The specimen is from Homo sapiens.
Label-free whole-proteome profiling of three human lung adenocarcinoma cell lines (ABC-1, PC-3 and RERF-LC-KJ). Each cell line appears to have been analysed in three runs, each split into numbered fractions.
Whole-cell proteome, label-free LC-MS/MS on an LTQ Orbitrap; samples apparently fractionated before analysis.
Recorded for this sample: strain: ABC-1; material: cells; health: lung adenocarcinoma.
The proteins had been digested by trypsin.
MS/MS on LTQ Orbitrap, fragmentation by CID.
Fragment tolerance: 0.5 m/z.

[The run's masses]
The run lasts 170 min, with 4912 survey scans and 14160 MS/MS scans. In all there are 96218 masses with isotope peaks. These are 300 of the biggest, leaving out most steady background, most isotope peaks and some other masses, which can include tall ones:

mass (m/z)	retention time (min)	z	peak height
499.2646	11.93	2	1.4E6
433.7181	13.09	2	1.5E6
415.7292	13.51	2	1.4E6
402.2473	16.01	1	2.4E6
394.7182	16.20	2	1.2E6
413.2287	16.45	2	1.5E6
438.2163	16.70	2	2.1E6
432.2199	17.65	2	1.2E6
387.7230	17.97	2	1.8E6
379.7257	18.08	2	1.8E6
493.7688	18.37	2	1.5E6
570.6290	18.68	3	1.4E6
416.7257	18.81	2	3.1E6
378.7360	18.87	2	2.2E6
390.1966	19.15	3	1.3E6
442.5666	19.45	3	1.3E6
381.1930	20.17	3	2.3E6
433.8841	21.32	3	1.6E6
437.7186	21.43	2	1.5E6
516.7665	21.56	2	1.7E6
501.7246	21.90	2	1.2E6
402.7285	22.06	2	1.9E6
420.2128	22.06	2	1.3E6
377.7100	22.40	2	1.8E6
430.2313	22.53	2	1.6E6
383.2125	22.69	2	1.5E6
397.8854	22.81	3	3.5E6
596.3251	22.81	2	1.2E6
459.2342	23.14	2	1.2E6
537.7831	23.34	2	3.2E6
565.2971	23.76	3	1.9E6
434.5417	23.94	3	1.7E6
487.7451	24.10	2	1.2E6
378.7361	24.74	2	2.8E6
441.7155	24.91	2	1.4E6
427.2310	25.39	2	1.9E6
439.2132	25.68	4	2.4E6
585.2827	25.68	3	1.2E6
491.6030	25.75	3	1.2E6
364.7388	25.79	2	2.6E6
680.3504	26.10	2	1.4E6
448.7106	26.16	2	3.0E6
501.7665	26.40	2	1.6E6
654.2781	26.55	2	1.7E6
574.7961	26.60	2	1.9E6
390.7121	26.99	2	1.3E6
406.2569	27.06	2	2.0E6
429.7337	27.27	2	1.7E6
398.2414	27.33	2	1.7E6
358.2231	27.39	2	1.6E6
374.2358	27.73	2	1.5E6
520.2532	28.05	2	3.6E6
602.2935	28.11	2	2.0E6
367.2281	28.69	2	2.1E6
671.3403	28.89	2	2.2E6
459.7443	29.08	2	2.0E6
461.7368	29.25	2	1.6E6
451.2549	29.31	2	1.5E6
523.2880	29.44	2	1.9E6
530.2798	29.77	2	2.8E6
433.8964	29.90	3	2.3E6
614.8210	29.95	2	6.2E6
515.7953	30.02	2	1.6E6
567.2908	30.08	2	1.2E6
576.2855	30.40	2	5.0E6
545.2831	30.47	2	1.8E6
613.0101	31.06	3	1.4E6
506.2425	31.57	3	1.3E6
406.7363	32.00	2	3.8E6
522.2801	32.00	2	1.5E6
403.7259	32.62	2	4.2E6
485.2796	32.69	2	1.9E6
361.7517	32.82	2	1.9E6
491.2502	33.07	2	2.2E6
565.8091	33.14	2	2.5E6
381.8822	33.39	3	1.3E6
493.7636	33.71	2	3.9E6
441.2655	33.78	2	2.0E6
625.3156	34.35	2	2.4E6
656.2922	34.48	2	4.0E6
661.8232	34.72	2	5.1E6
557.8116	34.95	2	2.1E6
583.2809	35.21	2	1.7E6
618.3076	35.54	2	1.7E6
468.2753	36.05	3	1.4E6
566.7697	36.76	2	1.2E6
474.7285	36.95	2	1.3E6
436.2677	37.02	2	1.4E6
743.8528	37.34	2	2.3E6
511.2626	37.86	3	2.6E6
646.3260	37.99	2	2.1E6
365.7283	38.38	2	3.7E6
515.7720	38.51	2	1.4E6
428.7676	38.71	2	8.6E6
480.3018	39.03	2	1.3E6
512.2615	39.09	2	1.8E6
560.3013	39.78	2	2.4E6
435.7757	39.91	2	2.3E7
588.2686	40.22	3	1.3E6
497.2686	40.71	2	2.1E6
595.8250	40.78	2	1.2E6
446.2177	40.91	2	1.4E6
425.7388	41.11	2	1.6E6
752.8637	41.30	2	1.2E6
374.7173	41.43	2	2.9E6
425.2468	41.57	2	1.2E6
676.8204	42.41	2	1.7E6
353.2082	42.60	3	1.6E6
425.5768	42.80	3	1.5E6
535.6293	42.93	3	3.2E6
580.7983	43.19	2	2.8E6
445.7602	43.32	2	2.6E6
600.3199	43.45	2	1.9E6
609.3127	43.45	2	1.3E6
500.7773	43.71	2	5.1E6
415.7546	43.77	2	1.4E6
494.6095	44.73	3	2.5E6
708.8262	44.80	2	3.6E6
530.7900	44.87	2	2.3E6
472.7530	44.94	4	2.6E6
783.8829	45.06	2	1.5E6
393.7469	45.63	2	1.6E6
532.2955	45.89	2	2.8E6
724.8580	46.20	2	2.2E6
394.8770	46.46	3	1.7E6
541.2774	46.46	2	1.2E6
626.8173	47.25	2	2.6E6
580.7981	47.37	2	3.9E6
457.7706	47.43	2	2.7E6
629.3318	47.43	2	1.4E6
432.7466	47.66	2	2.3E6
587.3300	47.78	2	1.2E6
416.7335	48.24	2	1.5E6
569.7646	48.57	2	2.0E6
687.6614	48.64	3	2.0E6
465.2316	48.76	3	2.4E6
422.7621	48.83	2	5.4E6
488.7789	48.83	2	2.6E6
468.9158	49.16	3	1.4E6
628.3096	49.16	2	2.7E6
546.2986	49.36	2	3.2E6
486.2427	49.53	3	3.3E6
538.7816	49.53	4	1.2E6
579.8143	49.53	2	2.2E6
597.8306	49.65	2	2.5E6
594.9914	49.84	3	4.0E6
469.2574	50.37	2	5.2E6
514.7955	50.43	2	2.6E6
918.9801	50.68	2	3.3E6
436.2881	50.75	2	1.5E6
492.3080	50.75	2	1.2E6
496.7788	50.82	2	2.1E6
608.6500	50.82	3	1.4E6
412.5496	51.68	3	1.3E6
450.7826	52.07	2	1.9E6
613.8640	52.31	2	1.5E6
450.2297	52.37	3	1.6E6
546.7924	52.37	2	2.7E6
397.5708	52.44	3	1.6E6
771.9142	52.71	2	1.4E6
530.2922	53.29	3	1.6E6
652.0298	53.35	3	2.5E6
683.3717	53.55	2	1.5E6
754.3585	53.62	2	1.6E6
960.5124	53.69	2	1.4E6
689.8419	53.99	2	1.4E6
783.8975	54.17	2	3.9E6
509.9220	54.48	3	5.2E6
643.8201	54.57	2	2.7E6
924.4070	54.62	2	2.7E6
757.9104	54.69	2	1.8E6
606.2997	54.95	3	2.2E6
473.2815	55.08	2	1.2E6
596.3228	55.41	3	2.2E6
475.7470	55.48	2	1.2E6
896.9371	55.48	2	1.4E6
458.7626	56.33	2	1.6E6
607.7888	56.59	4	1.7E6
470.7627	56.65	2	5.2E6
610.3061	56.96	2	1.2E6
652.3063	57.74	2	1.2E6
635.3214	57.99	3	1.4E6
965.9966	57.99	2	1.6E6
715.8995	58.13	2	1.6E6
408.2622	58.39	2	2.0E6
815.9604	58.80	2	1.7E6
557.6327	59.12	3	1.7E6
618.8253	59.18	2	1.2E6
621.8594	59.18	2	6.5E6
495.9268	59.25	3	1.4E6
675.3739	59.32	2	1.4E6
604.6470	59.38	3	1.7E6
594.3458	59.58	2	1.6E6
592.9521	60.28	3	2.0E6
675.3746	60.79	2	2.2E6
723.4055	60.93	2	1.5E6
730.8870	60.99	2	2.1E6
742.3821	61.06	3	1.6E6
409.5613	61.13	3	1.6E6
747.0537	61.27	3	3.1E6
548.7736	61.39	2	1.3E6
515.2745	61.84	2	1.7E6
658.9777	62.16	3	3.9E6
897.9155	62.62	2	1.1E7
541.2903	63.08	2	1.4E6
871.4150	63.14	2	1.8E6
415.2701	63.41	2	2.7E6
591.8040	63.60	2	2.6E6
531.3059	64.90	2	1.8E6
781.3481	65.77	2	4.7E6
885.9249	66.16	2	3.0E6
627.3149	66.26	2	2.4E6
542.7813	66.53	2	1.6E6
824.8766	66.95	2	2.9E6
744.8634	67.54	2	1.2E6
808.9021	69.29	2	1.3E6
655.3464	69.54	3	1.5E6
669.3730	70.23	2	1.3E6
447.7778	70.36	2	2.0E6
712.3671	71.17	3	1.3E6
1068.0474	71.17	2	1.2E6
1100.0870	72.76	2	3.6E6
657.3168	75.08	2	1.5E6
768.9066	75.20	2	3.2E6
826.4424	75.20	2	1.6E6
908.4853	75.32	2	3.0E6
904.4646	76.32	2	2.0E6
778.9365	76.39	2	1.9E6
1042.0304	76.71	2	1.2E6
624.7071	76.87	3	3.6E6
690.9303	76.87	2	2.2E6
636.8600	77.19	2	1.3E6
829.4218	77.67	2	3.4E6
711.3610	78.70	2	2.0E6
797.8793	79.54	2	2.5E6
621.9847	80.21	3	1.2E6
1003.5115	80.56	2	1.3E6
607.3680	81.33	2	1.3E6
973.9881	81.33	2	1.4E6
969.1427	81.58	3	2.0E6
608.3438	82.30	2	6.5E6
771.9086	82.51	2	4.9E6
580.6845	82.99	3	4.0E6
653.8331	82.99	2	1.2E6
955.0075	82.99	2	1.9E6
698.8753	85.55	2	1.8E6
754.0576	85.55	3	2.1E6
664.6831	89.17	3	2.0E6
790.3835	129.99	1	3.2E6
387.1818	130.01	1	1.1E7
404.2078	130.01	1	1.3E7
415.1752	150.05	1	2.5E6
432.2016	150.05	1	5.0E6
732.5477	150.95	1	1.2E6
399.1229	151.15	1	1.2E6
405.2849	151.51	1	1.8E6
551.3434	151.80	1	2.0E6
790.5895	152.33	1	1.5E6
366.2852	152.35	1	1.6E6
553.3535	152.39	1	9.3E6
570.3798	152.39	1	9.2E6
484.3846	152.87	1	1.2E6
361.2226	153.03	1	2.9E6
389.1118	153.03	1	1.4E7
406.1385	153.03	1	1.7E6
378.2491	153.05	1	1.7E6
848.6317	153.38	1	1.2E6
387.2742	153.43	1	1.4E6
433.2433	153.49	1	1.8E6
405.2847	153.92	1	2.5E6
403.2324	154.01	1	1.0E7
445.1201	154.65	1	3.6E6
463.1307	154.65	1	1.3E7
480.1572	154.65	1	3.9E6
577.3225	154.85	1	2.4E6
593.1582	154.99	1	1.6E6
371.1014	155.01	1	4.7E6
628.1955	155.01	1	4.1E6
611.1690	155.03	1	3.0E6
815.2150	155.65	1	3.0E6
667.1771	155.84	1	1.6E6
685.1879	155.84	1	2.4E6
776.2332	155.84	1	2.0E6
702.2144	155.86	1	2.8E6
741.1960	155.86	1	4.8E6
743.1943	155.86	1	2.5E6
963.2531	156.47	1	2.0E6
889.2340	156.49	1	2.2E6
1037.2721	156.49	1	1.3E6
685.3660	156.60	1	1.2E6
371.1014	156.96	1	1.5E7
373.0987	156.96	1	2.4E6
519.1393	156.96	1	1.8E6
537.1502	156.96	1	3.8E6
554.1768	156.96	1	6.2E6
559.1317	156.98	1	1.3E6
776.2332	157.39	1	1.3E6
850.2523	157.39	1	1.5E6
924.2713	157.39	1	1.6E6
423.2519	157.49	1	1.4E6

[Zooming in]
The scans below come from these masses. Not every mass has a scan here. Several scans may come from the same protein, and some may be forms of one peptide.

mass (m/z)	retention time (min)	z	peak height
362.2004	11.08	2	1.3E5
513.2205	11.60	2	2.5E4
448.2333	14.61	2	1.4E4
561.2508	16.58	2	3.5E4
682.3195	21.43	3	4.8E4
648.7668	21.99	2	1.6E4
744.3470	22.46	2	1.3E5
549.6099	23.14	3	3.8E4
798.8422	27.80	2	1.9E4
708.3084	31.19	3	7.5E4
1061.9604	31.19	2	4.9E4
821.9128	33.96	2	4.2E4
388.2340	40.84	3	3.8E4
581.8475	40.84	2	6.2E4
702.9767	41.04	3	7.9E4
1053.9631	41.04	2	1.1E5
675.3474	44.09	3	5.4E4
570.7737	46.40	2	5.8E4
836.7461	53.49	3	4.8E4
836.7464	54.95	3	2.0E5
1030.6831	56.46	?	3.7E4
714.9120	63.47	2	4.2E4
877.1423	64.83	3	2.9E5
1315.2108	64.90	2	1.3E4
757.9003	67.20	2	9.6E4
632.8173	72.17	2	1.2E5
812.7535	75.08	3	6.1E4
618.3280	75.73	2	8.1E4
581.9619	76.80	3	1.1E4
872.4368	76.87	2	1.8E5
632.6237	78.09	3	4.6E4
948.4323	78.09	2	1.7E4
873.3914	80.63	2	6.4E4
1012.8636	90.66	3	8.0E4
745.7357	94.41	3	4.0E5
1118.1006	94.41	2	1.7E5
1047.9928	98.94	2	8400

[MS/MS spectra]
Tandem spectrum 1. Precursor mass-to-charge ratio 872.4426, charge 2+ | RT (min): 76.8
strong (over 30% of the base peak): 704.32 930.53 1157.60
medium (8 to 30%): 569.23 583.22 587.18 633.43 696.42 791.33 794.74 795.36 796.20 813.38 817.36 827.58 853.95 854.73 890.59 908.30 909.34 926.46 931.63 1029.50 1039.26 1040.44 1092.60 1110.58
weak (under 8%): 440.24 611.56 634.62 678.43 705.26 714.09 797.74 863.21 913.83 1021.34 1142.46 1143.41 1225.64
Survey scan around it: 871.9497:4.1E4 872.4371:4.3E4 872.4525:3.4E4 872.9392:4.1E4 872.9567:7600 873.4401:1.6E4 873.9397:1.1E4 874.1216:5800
Candidate: EQDDLLVLLADQDQK as its M+1 isotope
Confidence: strong, 90%
Also possible: none
Annotation: y(5) 633.43; y(6) 704.32; y(7) 817.36; y(8) 930.53; y(9) 1029.50; b(7) 813.38; b(8) 926.46; b(10) 1110.58; b(11) 1225.64; b(5)-18 583.22; b(6)-18 696.42; b(7)-18 795.36; b(10)-18 1092.60; y(5)+i 634.62; y(6)+i 705.26; b(7)-18+i 796.20; y(8)+i 931.63

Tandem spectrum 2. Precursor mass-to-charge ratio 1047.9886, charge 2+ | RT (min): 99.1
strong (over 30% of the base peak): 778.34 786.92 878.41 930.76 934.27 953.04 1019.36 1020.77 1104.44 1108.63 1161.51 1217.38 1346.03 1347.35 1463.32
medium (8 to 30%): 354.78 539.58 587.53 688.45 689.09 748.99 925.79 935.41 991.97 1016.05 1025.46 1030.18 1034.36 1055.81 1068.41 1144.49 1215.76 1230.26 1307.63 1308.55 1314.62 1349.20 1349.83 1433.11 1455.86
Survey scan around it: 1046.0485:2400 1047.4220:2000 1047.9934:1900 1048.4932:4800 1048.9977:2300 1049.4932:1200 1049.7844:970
Candidate: [+42.0106]-ATC[+71.0371]AVEVFGLLEDEENSR
Confidence: strong, 90%
Also possible: none
Annotation: y(6) 748.99; y(7) 878.41; y(9) 1104.44; y(10) 1161.51; y(11) 1308.55; b(6) 688.45; b(8) 934.27; b(11) 1217.38; y(10)-17 1144.49; b(8)+i 935.41

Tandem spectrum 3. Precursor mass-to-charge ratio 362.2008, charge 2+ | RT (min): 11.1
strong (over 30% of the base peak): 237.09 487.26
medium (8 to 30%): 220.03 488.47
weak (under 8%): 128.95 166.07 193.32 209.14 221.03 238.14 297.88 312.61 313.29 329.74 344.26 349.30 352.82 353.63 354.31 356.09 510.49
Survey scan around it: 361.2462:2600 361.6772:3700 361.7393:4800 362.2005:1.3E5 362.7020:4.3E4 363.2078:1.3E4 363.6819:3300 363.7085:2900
Candidate: VHSPGAR
Confidence: strong, 90%
Also possible: none
Annotation: y(5) 487.26; y(6)(2+) 312.61; b(2) 237.09; b(2)-17 220.03; a(2) 209.14

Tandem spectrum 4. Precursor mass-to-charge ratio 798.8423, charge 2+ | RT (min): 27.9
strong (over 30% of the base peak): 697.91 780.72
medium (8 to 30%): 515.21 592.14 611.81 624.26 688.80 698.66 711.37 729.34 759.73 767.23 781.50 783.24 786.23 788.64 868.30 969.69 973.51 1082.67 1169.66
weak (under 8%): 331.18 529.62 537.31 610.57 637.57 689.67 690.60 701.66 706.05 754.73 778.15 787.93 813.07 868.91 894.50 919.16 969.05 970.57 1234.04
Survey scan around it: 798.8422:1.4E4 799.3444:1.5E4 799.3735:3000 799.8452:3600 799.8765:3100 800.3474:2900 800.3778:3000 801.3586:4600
Candidate: DSPQSLTDESC[+71.0371]SEK
Confidence: strong, 90%
Also possible: none
Annotation: y(4) 537.31; y(5) 624.26; y(7) 868.30; y(9) 1082.67; y(10) 1169.66; y(12)(2+) 697.91; b(5) 515.21; b(7) 729.34; b(9) 973.51; y(12)-18(2+) 688.80; b(7)-18 711.37

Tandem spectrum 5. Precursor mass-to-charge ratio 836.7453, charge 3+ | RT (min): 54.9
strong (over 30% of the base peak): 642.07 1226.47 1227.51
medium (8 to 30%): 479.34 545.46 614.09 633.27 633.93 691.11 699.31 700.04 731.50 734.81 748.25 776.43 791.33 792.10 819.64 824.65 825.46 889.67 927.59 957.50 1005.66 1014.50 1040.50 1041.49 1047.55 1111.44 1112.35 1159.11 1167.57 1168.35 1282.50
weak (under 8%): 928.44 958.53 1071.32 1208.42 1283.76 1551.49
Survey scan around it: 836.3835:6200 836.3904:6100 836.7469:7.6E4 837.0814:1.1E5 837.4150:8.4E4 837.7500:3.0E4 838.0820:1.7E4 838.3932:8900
Candidate: KIDAAQNWLADPNGGPEGEEQIR
Confidence: very strong, 99%
Also possible: none
Annotation: y(4) 545.46; y(6) 731.50; y(8) 957.50; y(8)(2+) 479.34; y(9) 1014.50; y(10) 1071.32; y(12) 1282.50; y(12)(2+) 642.07; y(13)(2+) 699.31; y(14)(2+) 734.81; y(15)(2+) 791.33; y(18)(2+) 1005.66; b(8) 927.59; b(9) 1040.50; b(11) 1226.47; b(11)(2+) 614.09; b(14)(2+) 748.25; b(15) 1551.49; b(15)(2+) 776.43; b(17)(2+) 889.67; b(11)-18 1208.42; b(10) or b(21)(2+) 1111.44; b(22)(2+) or y(11)-18 1167.57; b(8)+i 928.44; y(8)+i 958.53; b(9)+i 1041.49; b(11)+i 1227.51

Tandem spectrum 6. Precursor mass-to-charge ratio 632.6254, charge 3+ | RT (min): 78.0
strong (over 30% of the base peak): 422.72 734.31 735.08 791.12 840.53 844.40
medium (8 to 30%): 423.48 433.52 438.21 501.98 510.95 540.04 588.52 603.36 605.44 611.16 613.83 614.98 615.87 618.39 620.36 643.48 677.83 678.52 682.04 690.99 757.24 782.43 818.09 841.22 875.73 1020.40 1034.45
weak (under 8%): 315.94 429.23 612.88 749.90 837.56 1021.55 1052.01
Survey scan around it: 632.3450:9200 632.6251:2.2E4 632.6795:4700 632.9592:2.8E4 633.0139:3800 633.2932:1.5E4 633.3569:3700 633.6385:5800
Candidate: DTVLLEFYAPWC[+71.0371]GHC[+71.0371]
Confidence: strong, 85%
Also possible: none
Annotation: y(6) 844.40; y(6)(2+) 422.72; y(8)(2+) 540.04; y(10)(2+) 677.83; y(11)(2+) 734.31; y(12)(2+) 791.12; y(13)(2+) 840.53; b(3) 315.94; b(4) 429.23; b(9)-18 1034.45

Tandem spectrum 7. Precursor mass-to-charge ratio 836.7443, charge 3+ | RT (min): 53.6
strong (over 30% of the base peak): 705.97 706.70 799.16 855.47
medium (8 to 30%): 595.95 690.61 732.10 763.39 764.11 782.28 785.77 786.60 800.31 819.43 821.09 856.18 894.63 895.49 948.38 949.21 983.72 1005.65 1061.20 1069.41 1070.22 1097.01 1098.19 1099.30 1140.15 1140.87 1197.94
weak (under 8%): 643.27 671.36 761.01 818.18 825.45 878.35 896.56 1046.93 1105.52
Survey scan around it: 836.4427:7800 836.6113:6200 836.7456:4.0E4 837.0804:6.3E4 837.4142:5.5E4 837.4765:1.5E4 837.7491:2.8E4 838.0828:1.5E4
Candidate: IDAAQNWLADPNGGPEGEEQIRGA
Confidence: strong, 90%
Also possible: none
Annotation: y(14)(2+) 705.97; y(15)(2+) 763.39; y(16)(2+) 799.16; y(17)(2+) 855.47; y(18)(2+) 948.38; y(19)(2+) 1005.65; y(20)(2+) 1069.41; y(22)(2+) 1140.87; y(23)(2+) 1197.94; b(15)(2+) 761.01; b(16)(2+) 825.45; b(20)(2+) 1046.93; b(7)-17 782.28

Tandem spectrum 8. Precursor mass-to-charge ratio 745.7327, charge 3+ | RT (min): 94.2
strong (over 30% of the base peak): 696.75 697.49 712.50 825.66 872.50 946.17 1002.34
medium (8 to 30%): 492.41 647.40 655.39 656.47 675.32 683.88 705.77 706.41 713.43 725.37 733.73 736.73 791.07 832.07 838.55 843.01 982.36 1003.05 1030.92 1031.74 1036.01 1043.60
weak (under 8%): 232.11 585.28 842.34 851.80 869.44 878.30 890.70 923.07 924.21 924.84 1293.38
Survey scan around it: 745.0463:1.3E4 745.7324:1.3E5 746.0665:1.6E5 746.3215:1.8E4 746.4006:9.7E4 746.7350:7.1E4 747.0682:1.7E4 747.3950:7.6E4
Candidate: LGDAVEQGVINNTVLGYFIGR
Confidence: very strong, 99%
Also possible: none
Annotation: y(2) 232.11; y(4) 492.41; y(5) 655.39; y(6) 712.50; y(7) 825.66; y(12)(2+) 683.88; y(13)(2+) 733.73; y(16)(2+) 890.70; b(6) 585.28; b(9) 869.44; b(13)(2+) 656.47; b(14)(2+) 705.77; b(16)(2+) 791.07; b(17)(2+) 872.50; b(18)(2+) 946.17; b(19)(2+) 1002.34; b(20)(2+) 1030.92; b(13)-18(2+) 647.40; b(14)-18(2+) 696.75

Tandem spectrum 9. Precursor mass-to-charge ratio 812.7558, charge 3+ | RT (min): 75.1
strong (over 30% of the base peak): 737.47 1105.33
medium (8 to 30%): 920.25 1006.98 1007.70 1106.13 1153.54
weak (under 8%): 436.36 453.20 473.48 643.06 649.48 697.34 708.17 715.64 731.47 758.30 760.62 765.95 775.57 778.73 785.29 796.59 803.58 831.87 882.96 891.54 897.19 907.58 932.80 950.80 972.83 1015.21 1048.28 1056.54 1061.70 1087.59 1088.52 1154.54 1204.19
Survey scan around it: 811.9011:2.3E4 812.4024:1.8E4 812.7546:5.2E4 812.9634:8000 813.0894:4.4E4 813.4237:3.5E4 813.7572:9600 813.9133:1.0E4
Candidate: INPVC[+71.0371]PADLVIDHSIQVDFNR
Confidence: strong, 90%
Also possible: none
Annotation: y(3) 436.36; y(7) 891.54; y(16)(2+) 920.25; y(17)(2+) 1006.98; y(18)(2+) 1056.54; y(19)(2+) 1105.33; y(19)(3+) 737.47; y(20)-18(2+) or y(20)-17(2+) 1153.54

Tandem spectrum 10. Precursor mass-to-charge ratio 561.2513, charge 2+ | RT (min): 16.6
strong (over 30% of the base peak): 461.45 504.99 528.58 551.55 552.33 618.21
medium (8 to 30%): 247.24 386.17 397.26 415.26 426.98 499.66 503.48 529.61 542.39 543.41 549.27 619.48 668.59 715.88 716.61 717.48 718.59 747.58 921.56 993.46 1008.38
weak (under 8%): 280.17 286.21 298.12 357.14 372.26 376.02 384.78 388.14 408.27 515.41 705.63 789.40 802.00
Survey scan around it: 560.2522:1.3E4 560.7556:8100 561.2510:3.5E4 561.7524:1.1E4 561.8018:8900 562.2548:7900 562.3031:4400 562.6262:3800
Candidate: ISC[+71.0371]EDEQAR
Confidence: strong, 90%
Also possible: none
Annotation: y(4) 503.48; y(5) 618.21; y(6) 747.58; y(7) 921.56; y(7)(2+) 461.45; y(8) 1008.38; y(8)(2+) 504.99; b(5) 619.48

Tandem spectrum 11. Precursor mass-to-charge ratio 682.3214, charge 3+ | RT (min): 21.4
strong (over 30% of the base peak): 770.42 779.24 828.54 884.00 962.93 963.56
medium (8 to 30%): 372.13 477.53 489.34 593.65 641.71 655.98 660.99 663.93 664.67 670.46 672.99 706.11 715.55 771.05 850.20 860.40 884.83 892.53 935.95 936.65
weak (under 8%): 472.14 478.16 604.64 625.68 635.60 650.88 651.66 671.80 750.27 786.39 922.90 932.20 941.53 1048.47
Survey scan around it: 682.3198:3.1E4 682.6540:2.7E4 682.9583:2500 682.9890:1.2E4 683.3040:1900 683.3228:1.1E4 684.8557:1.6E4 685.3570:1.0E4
Candidate: C[+71.0371]SQVQQDHLNQTDASATK
Confidence: strong, 90%
Also possible: none
Annotation: y(5) 477.53; y(10) 1048.47; y(11)(2+) 593.65; y(12)(2+) 650.88; y(14)(2+) 779.24; y(15)(2+) 828.54; y(16)(2+) 892.53; y(17)(2+) 935.95; b(4) 489.34; b(7) 860.40; y(13)-18(2+) 706.11; b(3)-18 372.13; b(4)-17 472.14

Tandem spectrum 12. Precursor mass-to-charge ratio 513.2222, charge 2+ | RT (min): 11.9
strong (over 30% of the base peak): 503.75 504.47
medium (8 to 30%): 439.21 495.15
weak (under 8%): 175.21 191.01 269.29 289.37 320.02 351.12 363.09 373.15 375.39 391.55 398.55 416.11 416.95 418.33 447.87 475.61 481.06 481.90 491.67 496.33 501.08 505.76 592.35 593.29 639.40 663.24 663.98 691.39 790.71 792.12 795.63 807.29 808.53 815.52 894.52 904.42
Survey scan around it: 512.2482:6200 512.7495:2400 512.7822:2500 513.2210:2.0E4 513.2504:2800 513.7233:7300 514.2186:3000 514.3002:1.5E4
Candidate: MSGSASSENR
Confidence: very strong, 99%
Also possible: none
Annotation: y(1) 175.21; y(2) 289.37; y(3) 418.33; y(5) 592.35; y(6) 663.24; y(8) 807.29; y(9) 894.52; y(9)(2+) 447.87; b(4) 363.09; b(5)-18 416.11; precursor-18(2+) 503.75; y(5)+i 593.29

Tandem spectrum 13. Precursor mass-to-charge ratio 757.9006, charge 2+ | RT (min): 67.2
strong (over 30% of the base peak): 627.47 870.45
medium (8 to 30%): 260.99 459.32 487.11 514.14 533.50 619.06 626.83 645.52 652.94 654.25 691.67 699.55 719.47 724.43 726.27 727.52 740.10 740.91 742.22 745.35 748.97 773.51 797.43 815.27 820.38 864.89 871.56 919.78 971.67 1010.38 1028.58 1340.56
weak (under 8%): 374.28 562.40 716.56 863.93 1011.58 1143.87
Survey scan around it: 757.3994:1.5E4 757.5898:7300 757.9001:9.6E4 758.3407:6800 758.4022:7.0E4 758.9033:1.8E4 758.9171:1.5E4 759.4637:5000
Candidate: LFLLGTPGPEDEAR
Confidence: very strong, 99%
Also possible: none
Annotation: y(6) 716.56; y(7) 773.51; y(8) 870.45; y(9) 971.67; y(10) 1028.58; b(2) 260.99; b(3) 374.28; b(6) 645.52; b(13) 1340.56; y(11)-18(2+) 562.40; b(6)-18 627.47; b(7)-18 724.43; a(4) 459.32; y(12)-18(2+) or y(5) 619.06; precursor-18(2+) 748.97; y(8)+i 871.56

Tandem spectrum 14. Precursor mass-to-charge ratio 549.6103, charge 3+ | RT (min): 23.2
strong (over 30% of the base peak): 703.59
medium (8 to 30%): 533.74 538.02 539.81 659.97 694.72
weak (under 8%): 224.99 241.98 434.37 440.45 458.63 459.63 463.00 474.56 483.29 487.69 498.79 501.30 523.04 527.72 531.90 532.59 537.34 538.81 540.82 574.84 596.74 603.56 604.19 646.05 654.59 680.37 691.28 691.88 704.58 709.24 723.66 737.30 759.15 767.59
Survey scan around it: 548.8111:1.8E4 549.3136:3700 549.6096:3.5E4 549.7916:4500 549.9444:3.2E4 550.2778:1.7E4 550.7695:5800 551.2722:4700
Candidate: MAFLMSVSFNQLMK
Confidence: moderate, 75%
Also possible: none
Annotation: none made

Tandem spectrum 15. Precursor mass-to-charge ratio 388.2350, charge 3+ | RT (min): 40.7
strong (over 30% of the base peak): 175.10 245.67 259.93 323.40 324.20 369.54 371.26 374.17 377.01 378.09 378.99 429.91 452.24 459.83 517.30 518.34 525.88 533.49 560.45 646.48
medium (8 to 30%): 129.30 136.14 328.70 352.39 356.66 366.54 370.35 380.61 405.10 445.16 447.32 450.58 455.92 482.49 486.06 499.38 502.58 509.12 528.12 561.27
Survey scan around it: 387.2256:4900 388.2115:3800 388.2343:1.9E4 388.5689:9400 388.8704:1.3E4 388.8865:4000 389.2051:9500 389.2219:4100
Candidate: KYLLQEQLK
Confidence: very strong, 98%
Also possible: none
Annotation: y(4) 517.30; y(5)(2+) 323.40; b(3) 405.10; b(5) 646.48; b(7)(2+) 452.24; b(8)(2+) or y(8)-18(2+) 509.12; immonium Y 136.14

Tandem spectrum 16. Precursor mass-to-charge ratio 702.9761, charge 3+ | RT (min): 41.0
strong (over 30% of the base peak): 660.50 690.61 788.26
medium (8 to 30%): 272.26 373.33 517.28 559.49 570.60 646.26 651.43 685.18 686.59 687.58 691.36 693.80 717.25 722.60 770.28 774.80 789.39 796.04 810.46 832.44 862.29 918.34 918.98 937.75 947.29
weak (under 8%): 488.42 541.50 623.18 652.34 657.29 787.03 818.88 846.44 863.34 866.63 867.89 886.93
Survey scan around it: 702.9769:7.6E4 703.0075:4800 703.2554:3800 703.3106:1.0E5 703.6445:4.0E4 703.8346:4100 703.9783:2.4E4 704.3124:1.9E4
Candidate: SQEATEAAPSC[+71.0371]VGDMADTPR
Confidence: strong, 90%
Also possible: none
Annotation: y(2) 272.26; y(3) 373.33; y(4) 488.42; y(6) 690.61; y(8) 862.29; y(12)(2+) 660.50; y(15)(2+) 796.04; y(16)(2+) 846.44; b(5) 517.28; b(6) 646.26; b(7) 717.25; b(8) 788.26; b(12)(2+) 623.18; b(15)(2+) 774.80; b(16)(2+) 810.46; b(17)(2+) 867.89; b(18)(2+) 918.34; y(15)-18(2+) 787.03; b(8)-18 770.28; y(5) or y(10)-18(2+) 559.49; b(8)+i 789.39; y(8)+i 863.34

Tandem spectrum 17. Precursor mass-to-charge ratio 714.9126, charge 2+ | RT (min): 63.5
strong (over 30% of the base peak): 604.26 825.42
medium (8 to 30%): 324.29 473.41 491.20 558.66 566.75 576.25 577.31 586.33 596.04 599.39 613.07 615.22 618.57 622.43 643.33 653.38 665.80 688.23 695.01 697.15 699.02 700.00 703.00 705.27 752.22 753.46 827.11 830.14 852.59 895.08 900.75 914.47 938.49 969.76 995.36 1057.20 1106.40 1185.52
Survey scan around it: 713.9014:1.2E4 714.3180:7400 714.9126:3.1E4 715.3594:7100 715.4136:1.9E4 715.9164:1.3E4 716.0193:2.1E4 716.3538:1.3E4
Candidate: YTIIIPENLKPQ
Confidence: strong, 85%
Also possible: none
Annotation: y(5) 599.39; y(7) 825.42; y(8) 938.49; b(4) 491.20; b(5) 604.26; b(10) 1185.52; b(5)-18 586.33; a(5) 576.25

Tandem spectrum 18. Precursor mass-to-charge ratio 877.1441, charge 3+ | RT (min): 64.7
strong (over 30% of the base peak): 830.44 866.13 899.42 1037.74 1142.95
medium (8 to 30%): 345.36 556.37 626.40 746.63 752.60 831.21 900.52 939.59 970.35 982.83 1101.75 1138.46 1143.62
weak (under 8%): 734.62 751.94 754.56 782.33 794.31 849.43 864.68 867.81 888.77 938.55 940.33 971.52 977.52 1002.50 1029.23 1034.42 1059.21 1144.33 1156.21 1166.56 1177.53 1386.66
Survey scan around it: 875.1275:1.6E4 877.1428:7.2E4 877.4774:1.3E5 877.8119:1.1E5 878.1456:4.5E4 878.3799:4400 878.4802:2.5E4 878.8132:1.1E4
Candidate: GQLEQPVFAPAPGQVQDIQPALPTK
Confidence: very strong, 99%
Also possible: none
Annotation: y(3) 345.36; y(6) 626.40; y(7) 754.56; y(8) 867.81; y(9) 982.83; y(14)(2+) 746.63; y(15)(2+) 782.33; y(16)(2+) 830.44; y(17)(2+) 866.13; y(18)(2+) 939.59; y(20)(2+) 1037.74; y(21)(2+) 1101.75; y(22)(2+) 1166.56; b(5) 556.37; b(7) 752.60; b(8) 899.42; b(9) 970.35; b(11) 1138.46; b(18)(2+) 938.55; b(19)(2+) 1002.50; b(22)(2+) 1142.95; b(7)-18 734.62; b(8)+i 900.52; b(9)+i 971.52

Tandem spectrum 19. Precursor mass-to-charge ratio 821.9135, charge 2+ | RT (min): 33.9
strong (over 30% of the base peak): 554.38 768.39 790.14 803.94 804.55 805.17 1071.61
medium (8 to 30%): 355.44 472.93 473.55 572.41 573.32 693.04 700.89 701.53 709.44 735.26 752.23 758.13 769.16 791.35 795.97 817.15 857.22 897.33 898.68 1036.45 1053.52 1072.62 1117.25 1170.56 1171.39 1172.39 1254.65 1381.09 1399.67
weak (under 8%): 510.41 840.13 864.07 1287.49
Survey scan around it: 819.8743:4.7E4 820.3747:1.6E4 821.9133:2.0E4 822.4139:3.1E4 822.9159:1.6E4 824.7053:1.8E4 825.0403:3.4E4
Candidate: ELNNTC[+71.0371]EPVVTQPK
Confidence: strong, 90%
Also possible: none
Annotation: y(4) 473.55; y(7) 768.39; y(8) 897.33; y(9) 1071.61; y(10) 1172.39; y(12)(2+) 700.89; b(10) 1170.56; b(12) 1399.67; b(11)-17 1254.65; b(5)-18 or y(5)-18 554.38; y(5) or b(5) 572.41; b(9)-18 or y(9)-18 1053.52; y(9)+i 1072.62

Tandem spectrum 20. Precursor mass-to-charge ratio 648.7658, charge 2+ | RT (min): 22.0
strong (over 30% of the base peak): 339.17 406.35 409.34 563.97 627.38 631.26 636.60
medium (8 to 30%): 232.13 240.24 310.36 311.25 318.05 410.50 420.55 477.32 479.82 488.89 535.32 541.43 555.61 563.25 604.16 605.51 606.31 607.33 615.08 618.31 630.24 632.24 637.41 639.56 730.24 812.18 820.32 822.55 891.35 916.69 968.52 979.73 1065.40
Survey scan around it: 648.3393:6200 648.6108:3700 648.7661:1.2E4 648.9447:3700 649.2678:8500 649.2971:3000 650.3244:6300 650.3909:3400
Candidate: GIM[+15.9949]EEDEAC[+71.0371]GR
Confidence: strong, 90%
Also possible: none
Annotation: y(2) 232.13; y(3) 406.35; y(4) 477.32; y(5) 606.31; y(9)(2+) 563.97; b(3) 318.05; b(7) 820.32; b(8) 891.35; b(9) 1065.40

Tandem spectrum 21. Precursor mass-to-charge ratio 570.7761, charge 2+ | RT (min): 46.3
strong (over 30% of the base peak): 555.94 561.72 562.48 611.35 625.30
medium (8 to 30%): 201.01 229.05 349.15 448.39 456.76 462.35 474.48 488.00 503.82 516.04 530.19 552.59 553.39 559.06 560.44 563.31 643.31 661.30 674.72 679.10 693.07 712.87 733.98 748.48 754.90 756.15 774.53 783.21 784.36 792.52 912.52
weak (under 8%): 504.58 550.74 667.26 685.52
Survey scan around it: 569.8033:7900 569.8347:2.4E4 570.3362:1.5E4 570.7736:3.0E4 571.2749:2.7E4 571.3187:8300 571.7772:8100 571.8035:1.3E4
Candidate: DLEGTYLC[+71.0371]R
Confidence: strong, 90%
Also possible: none
Annotation: y(2) 349.15; y(3) 462.35; y(4) 625.30; y(6) 783.21; y(7) 912.52; y(7)(2+) 456.76; b(2) 229.05; b(5) 516.04; b(6) 679.10; b(7) 792.52; b(6)-18 661.30; a(2) 201.01; precursor-18(2+) 561.72; y(6)+i 784.36

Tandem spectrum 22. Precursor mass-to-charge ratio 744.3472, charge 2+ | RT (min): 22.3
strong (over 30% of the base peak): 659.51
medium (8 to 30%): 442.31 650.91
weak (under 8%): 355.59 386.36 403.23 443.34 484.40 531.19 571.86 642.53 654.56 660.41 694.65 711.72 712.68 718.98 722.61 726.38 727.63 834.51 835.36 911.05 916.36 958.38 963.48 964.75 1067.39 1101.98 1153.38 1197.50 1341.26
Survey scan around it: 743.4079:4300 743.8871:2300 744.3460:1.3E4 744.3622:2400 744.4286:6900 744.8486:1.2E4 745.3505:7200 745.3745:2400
Candidate: GLPEQEC[+71.0371]EQQQK
Confidence: strong, 90%
Also possible: none
Annotation: y(4) 531.19; y(6) 834.51; y(7) 963.48; y(10)(2+) 659.51; y(6)+i 835.36

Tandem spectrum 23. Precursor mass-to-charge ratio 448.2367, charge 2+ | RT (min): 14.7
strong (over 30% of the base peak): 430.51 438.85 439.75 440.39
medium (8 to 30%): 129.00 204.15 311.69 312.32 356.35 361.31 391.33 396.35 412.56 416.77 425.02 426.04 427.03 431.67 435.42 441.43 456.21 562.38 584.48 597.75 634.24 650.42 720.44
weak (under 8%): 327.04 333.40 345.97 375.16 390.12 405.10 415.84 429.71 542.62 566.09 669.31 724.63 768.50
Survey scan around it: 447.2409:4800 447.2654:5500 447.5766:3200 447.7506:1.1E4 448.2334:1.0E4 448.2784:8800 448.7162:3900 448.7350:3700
Candidate: C[+71.0371]HQPLAR
Confidence: strong, 90%
Also possible: none
Annotation: y(4) 456.21; y(5) 584.48; b(2) 312.32; b(3) 440.39; b(5) 650.42; y(6)(2+) or b(6)(2+) 361.31; precursor-18(2+) 438.85

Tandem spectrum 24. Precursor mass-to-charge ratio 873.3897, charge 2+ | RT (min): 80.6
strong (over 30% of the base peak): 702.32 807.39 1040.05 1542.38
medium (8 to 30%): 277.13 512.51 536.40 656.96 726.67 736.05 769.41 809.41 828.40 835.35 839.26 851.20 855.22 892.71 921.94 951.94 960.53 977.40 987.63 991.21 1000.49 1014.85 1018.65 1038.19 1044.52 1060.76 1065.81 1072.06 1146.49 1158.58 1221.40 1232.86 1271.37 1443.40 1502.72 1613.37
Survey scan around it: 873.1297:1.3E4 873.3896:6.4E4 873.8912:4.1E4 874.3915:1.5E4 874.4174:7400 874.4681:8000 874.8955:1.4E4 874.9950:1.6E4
Candidate: IYDDDFFQNLDGVAN
Confidence: very strong, 99%
Also possible: none
Annotation: y(7) 702.32; y(9) 977.40; b(2) 277.13; b(6) 769.41; b(8) 1044.52; b(9) 1158.58; b(10) 1271.37; b(12) 1443.40; b(13) 1542.38; b(14) 1613.37; y(11)-18 1221.40

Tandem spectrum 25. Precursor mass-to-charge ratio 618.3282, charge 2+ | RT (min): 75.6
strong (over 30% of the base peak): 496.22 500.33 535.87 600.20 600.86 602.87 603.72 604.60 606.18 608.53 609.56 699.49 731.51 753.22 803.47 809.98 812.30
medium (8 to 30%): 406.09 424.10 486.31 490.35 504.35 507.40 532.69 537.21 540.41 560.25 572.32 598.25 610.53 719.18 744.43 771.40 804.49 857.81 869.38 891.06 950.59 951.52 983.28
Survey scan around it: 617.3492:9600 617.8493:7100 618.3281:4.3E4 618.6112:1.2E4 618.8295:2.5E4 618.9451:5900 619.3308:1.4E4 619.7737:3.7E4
Candidate: LPFAAAQIGNSF
Confidence: moderate, 80%
Also possible: none
Annotation: y(4) 424.10; y(5) 537.21; b(5) 500.33; b(7) 699.49; b(8) 812.30; b(9) 869.38; b(10) 983.28; y(4)-18 406.09; y(7)-17 719.18; precursor-18(2+) 609.56

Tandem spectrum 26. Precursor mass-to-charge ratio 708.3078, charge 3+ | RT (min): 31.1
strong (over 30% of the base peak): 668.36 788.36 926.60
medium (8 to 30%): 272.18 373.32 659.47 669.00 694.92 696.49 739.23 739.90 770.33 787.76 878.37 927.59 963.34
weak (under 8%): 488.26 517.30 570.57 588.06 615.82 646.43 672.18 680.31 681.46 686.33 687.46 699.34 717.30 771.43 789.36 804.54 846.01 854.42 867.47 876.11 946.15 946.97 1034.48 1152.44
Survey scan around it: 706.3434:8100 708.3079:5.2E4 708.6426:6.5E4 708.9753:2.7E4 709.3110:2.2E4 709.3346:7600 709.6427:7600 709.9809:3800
Against scan 16, this peptide measures about 16.00 Da heavier. The peaks in common include that scan's b(5), b(7), b(8), y(2), y(3) and y(4). Moved by the same mass, divided by the ion's charge: that scan's b(18)(2+) to 926.60, y(8) to 878.37, y(12)(2+) to 668.36, y(16)(2+) to 854.42.
Candidate: SQEATEAAPSC[+71.0371]VGDM[+15.9949]ADTPR
Confidence: strong, 90%
Also possible: none
Annotation: y(2) 272.18; y(3) 373.32; y(4) 488.26; y(8) 878.37; y(12)(2+) 668.36; y(14)(2+) 739.23; y(16)(2+) 854.42; b(5) 517.30; b(7) 717.30; b(8) 788.36; b(18)(2+) 926.60; y(12)-18(2+) 659.47; y(13)-18(2+) 694.92; b(7)-18 699.34; b(8)-18 770.33; b(8)-18+i 771.43; b(8)+i 789.36

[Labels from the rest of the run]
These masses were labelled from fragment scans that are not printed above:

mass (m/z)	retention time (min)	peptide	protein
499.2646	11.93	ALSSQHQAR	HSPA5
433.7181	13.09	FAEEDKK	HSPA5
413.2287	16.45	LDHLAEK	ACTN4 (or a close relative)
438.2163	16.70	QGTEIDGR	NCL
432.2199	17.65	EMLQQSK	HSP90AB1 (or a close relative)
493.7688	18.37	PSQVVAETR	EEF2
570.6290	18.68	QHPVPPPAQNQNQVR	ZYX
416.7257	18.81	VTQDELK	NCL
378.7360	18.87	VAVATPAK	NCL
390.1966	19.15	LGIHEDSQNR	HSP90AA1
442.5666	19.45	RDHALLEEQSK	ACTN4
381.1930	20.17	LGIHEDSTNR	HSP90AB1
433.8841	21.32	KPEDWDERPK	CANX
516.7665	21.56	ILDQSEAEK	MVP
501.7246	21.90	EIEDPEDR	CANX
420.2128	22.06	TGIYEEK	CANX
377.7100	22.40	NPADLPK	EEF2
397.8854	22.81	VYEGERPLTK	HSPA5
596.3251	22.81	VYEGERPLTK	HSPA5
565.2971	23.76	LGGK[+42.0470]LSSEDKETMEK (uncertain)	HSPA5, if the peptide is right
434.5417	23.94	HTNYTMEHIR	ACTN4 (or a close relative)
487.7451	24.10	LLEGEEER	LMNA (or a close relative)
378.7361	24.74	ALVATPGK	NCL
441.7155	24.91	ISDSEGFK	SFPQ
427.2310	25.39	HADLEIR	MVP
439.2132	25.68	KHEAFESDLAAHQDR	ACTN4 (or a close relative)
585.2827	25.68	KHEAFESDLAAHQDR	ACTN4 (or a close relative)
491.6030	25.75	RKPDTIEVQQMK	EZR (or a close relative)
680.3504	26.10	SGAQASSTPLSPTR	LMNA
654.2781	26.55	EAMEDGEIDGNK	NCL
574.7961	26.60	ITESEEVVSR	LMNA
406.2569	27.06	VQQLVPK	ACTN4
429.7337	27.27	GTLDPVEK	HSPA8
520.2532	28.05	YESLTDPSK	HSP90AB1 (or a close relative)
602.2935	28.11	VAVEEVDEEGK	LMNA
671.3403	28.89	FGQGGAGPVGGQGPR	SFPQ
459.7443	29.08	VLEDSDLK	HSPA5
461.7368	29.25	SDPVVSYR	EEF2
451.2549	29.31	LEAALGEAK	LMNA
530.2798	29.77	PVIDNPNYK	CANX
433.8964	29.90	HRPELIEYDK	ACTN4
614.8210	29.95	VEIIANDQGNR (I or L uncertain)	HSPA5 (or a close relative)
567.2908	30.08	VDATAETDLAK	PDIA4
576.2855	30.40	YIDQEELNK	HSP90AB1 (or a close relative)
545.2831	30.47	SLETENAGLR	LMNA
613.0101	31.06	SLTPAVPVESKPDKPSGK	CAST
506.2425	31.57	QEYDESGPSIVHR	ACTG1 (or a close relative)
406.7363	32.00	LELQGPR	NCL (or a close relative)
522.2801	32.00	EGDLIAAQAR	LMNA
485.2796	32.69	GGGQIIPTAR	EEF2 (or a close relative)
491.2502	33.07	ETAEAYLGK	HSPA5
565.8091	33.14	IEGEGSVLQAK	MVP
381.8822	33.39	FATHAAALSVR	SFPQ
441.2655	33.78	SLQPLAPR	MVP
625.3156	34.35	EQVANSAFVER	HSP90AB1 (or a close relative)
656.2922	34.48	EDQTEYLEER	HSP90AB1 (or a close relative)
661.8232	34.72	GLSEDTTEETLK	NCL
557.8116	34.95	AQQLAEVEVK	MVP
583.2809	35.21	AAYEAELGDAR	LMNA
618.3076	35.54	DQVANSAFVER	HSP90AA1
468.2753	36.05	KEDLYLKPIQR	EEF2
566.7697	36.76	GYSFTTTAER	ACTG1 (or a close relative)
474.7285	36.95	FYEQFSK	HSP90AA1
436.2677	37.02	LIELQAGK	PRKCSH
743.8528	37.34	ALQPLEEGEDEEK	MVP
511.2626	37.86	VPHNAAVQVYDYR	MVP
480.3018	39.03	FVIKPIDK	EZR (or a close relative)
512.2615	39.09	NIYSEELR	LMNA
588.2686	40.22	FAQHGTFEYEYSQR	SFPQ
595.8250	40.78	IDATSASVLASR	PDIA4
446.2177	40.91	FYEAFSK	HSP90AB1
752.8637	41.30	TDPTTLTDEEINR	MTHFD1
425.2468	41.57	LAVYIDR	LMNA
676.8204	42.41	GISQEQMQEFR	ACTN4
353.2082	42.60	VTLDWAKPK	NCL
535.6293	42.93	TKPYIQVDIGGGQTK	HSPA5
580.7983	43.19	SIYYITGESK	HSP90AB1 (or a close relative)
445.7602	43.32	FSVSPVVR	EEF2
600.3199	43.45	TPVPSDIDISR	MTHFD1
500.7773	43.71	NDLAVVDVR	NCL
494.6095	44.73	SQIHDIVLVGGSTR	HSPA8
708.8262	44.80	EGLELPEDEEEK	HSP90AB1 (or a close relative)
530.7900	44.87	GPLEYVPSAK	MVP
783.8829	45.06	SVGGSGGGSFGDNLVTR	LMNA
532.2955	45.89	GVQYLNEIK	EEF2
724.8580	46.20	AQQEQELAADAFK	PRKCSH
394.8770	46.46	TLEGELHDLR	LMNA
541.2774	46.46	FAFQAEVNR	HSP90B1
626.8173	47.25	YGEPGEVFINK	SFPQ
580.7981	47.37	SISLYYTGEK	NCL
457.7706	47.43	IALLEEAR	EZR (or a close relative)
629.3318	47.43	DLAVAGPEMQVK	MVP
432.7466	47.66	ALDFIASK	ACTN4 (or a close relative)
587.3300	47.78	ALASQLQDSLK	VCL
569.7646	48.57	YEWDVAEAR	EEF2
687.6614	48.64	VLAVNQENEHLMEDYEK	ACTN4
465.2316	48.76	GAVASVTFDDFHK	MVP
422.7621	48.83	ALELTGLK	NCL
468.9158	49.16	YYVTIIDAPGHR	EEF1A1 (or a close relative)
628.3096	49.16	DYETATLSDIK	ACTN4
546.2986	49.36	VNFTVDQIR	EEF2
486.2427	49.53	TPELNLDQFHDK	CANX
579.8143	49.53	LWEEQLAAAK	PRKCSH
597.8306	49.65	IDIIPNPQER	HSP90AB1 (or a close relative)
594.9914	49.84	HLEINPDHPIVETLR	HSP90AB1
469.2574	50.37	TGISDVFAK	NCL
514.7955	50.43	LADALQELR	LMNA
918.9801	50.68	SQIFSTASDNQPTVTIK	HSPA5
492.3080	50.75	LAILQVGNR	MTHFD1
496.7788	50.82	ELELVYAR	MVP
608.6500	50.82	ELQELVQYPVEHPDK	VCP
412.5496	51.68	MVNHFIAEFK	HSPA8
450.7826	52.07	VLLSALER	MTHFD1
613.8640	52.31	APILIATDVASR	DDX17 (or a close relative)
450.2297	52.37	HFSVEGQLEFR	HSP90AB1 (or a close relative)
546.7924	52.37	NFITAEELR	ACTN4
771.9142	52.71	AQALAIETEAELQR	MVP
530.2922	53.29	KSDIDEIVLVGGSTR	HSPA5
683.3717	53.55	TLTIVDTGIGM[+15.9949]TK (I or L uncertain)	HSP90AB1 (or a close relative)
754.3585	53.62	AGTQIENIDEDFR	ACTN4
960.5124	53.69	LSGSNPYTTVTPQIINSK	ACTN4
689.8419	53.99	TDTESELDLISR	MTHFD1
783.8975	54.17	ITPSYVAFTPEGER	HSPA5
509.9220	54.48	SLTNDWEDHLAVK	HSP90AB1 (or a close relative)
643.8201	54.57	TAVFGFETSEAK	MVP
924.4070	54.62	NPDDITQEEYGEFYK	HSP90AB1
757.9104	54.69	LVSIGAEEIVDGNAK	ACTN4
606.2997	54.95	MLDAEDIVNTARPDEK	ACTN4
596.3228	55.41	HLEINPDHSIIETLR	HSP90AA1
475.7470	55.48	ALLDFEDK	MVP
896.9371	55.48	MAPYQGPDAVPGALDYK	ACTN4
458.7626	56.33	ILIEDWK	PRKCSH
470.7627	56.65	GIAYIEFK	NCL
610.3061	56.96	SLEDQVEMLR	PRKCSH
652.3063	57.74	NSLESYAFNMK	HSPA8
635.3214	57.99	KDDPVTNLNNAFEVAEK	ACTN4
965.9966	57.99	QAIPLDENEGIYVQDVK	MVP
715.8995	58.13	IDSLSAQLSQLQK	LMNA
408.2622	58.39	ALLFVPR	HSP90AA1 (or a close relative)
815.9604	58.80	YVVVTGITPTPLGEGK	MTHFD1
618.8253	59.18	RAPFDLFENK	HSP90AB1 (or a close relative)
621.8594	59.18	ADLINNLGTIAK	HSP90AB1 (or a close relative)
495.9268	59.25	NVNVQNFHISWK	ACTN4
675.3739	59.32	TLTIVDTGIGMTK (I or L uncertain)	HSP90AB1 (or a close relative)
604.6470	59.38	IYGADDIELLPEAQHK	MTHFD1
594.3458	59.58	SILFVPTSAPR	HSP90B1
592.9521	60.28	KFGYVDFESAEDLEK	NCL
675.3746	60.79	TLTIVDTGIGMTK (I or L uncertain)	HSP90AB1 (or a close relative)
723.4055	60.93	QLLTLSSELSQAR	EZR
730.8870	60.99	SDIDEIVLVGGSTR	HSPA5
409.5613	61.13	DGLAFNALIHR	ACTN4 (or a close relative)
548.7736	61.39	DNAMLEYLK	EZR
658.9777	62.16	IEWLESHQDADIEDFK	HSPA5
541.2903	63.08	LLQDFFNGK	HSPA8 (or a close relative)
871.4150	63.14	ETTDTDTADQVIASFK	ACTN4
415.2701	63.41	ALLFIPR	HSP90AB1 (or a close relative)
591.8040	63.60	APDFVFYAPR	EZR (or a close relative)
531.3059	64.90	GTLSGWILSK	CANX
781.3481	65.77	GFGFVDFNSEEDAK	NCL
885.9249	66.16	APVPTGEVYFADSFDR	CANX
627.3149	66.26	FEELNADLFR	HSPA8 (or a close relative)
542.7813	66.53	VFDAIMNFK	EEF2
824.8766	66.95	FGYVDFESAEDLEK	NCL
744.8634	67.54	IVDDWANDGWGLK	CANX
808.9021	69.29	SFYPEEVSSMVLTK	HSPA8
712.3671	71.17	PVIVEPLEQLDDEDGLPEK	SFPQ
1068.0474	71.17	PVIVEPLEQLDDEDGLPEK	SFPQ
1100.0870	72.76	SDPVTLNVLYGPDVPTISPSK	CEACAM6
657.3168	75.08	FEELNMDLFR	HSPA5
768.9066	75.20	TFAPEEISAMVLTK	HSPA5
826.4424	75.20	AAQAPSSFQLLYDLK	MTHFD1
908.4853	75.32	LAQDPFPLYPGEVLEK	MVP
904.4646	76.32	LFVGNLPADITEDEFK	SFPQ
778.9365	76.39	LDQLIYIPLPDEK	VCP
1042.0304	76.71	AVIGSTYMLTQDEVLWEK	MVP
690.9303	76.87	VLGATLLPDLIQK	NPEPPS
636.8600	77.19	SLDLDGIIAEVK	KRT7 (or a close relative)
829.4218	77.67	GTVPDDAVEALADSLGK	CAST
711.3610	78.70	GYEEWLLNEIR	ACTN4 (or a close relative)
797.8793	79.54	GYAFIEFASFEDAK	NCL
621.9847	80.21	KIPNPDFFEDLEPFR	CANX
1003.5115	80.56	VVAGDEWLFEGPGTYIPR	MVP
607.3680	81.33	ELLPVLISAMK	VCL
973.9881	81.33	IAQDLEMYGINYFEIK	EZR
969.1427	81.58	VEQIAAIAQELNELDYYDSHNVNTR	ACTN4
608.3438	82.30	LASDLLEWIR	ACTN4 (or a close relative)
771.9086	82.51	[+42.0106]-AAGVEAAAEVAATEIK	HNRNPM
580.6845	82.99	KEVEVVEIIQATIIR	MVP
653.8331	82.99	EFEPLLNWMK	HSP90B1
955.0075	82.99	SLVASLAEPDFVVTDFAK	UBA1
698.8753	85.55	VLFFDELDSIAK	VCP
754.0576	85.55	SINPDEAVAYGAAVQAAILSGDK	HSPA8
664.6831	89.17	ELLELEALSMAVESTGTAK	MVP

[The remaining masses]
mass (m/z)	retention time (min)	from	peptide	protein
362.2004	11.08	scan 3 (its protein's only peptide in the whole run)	VHSPGAR	FCRLB (or a close relative) (rests on one peptide)
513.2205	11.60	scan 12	MSGSASSENR	TGOLN2
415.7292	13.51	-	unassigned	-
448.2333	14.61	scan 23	C[+71.0371]HQPLAR	ZYX
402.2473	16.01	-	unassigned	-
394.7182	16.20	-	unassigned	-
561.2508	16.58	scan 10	ISC[+71.0371]EDEQAR	PTPN12
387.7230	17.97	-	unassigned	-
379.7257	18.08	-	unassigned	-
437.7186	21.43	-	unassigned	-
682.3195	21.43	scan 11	C[+71.0371]SQVQQDHLNQTDASATK	HOOK1
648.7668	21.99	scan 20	GIM[+15.9949]EEDEAC[+71.0371]GR	JUP
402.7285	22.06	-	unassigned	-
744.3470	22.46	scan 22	GLPEQEC[+71.0371]EQQQK	IVL
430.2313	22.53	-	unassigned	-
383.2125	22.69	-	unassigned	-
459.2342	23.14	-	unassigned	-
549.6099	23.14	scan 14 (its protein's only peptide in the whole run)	MAFLMSVSFNQLMK (uncertain)	GCKR, if the peptide is right (rests on one peptide)
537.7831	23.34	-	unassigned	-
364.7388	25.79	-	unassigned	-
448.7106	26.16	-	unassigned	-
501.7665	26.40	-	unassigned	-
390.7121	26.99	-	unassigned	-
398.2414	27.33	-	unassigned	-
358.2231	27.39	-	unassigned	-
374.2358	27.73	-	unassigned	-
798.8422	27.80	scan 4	DSPQSLTDESC[+71.0371]SEK	MLPH
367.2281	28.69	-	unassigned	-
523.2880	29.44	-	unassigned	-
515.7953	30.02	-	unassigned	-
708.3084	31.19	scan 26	SQEATEAAPSC[+71.0371]VGDM[+15.9949]ADTPR	SEPTIN9
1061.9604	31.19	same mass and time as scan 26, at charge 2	SQEATEAAPSC[+71.0371]VGDM[+15.9949]ADTPR	SEPTIN9
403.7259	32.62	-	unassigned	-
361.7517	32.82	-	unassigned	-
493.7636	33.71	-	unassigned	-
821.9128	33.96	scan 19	ELNNTC[+71.0371]EPVVTQPK	HSPH1
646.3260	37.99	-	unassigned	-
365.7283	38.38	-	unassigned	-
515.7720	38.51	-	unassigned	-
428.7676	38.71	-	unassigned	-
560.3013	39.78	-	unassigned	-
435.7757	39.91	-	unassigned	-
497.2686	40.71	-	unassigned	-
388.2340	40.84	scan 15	KYLLQEQLK	LONP1
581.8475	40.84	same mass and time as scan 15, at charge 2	KYLLQEQLK	LONP1
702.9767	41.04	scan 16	SQEATEAAPSC[+71.0371]VGDMADTPR	SEPTIN9
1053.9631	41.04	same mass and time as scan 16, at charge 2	SQEATEAAPSC[+71.0371]VGDMADTPR	SEPTIN9
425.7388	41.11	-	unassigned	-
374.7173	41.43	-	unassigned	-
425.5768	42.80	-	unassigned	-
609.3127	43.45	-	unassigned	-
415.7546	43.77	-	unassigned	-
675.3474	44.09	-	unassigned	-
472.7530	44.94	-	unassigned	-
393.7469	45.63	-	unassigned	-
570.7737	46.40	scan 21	DLEGTYLC[+71.0371]R	ICAM1
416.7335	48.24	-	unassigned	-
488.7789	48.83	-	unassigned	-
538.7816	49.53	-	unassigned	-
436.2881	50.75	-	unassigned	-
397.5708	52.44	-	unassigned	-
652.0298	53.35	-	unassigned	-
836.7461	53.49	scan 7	IDAAQNWLADPNGGPEGEEQIRGA	VCL
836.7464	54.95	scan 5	KIDAAQNWLADPNGGPEGEEQIR	VCL
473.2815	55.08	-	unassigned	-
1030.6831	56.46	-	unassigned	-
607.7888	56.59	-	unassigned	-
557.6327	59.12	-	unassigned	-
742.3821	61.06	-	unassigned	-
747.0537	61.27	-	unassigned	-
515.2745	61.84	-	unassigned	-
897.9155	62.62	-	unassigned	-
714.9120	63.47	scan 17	YTIIIPENLKPQ	ACO1
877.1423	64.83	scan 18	GQLEQPVFAPAPGQVQDIQPALPTK	IVL
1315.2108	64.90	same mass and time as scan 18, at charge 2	GQLEQPVFAPAPGQVQDIQPALPTK	IVL
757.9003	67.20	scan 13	LFLLGTPGPEDEAR	B3GNT6
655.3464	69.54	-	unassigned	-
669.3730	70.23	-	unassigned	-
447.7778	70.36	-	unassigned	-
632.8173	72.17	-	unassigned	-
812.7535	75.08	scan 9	INPVC[+71.0371]PADLVIDHSIQVDFNR	ACO1
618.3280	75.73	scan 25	LPFAAAQIGNSF (uncertain)	GARS1, if the peptide is right
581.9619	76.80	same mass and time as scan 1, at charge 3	EQDDLLVLLADQDQK as its M+1 isotope	USO1
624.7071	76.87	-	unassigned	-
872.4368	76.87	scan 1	EQDDLLVLLADQDQK as its M+1 isotope	USO1
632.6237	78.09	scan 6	DTVLLEFYAPWC[+71.0371]GHC[+71.0371]	PDIA4
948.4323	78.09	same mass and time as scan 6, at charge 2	DTVLLEFYAPWC[+71.0371]GHC[+71.0371]	PDIA4
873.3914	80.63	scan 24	IYDDDFFQNLDGVAN	UBA1
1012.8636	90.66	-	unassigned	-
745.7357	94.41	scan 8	LGDAVEQGVINNTVLGYFIGR	GARS1
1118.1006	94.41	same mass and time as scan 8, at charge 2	LGDAVEQGVINNTVLGYFIGR	GARS1
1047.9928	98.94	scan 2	[+42.0106]-ATC[+71.0371]AVEVFGLLEDEENSR	NEDD4
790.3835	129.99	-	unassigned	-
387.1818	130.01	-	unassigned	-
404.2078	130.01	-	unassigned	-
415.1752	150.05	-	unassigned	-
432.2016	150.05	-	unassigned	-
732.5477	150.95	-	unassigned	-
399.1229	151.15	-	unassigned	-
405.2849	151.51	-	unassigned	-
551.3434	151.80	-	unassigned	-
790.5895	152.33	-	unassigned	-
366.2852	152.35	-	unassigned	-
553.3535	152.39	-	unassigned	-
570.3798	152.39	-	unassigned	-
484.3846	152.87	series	likely a PEG-type polymer or detergent, in a series 44.026 Da apart in neutral mass	-
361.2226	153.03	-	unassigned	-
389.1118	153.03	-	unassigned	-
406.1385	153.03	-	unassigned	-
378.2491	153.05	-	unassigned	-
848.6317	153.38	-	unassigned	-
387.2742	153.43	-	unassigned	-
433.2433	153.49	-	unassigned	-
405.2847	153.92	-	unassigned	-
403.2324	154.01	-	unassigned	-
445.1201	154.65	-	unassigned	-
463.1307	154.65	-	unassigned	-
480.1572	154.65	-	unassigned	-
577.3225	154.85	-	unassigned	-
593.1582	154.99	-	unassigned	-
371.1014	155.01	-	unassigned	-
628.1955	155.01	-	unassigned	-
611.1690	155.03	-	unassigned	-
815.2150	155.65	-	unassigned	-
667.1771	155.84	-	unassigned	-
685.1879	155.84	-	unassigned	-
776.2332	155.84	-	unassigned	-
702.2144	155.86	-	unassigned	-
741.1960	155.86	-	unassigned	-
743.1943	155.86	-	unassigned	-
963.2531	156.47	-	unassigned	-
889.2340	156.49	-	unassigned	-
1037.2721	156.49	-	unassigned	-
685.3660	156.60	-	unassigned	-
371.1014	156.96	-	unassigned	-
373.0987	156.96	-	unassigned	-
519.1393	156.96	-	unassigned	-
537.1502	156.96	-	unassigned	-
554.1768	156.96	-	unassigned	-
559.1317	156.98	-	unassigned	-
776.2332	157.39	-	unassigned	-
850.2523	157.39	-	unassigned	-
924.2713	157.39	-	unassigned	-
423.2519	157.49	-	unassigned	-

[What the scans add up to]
- Scans 5 and 7: 2 peptides of Vinculin (VCL, P18206). These scans cover residues 387-411 of its 1134 residues.
- Scans 9 and 17: 2 peptides of Cytoplasmic aconitate hydratase (ACO1, P21399). These scans cover residues 114-134 and 835-846 of its 889 residues.
- Scans 18 and 22: 2 peptides of Involucrin (IVL, P07476). These scans cover residues 69-80 and 538-562 of its 585 residues.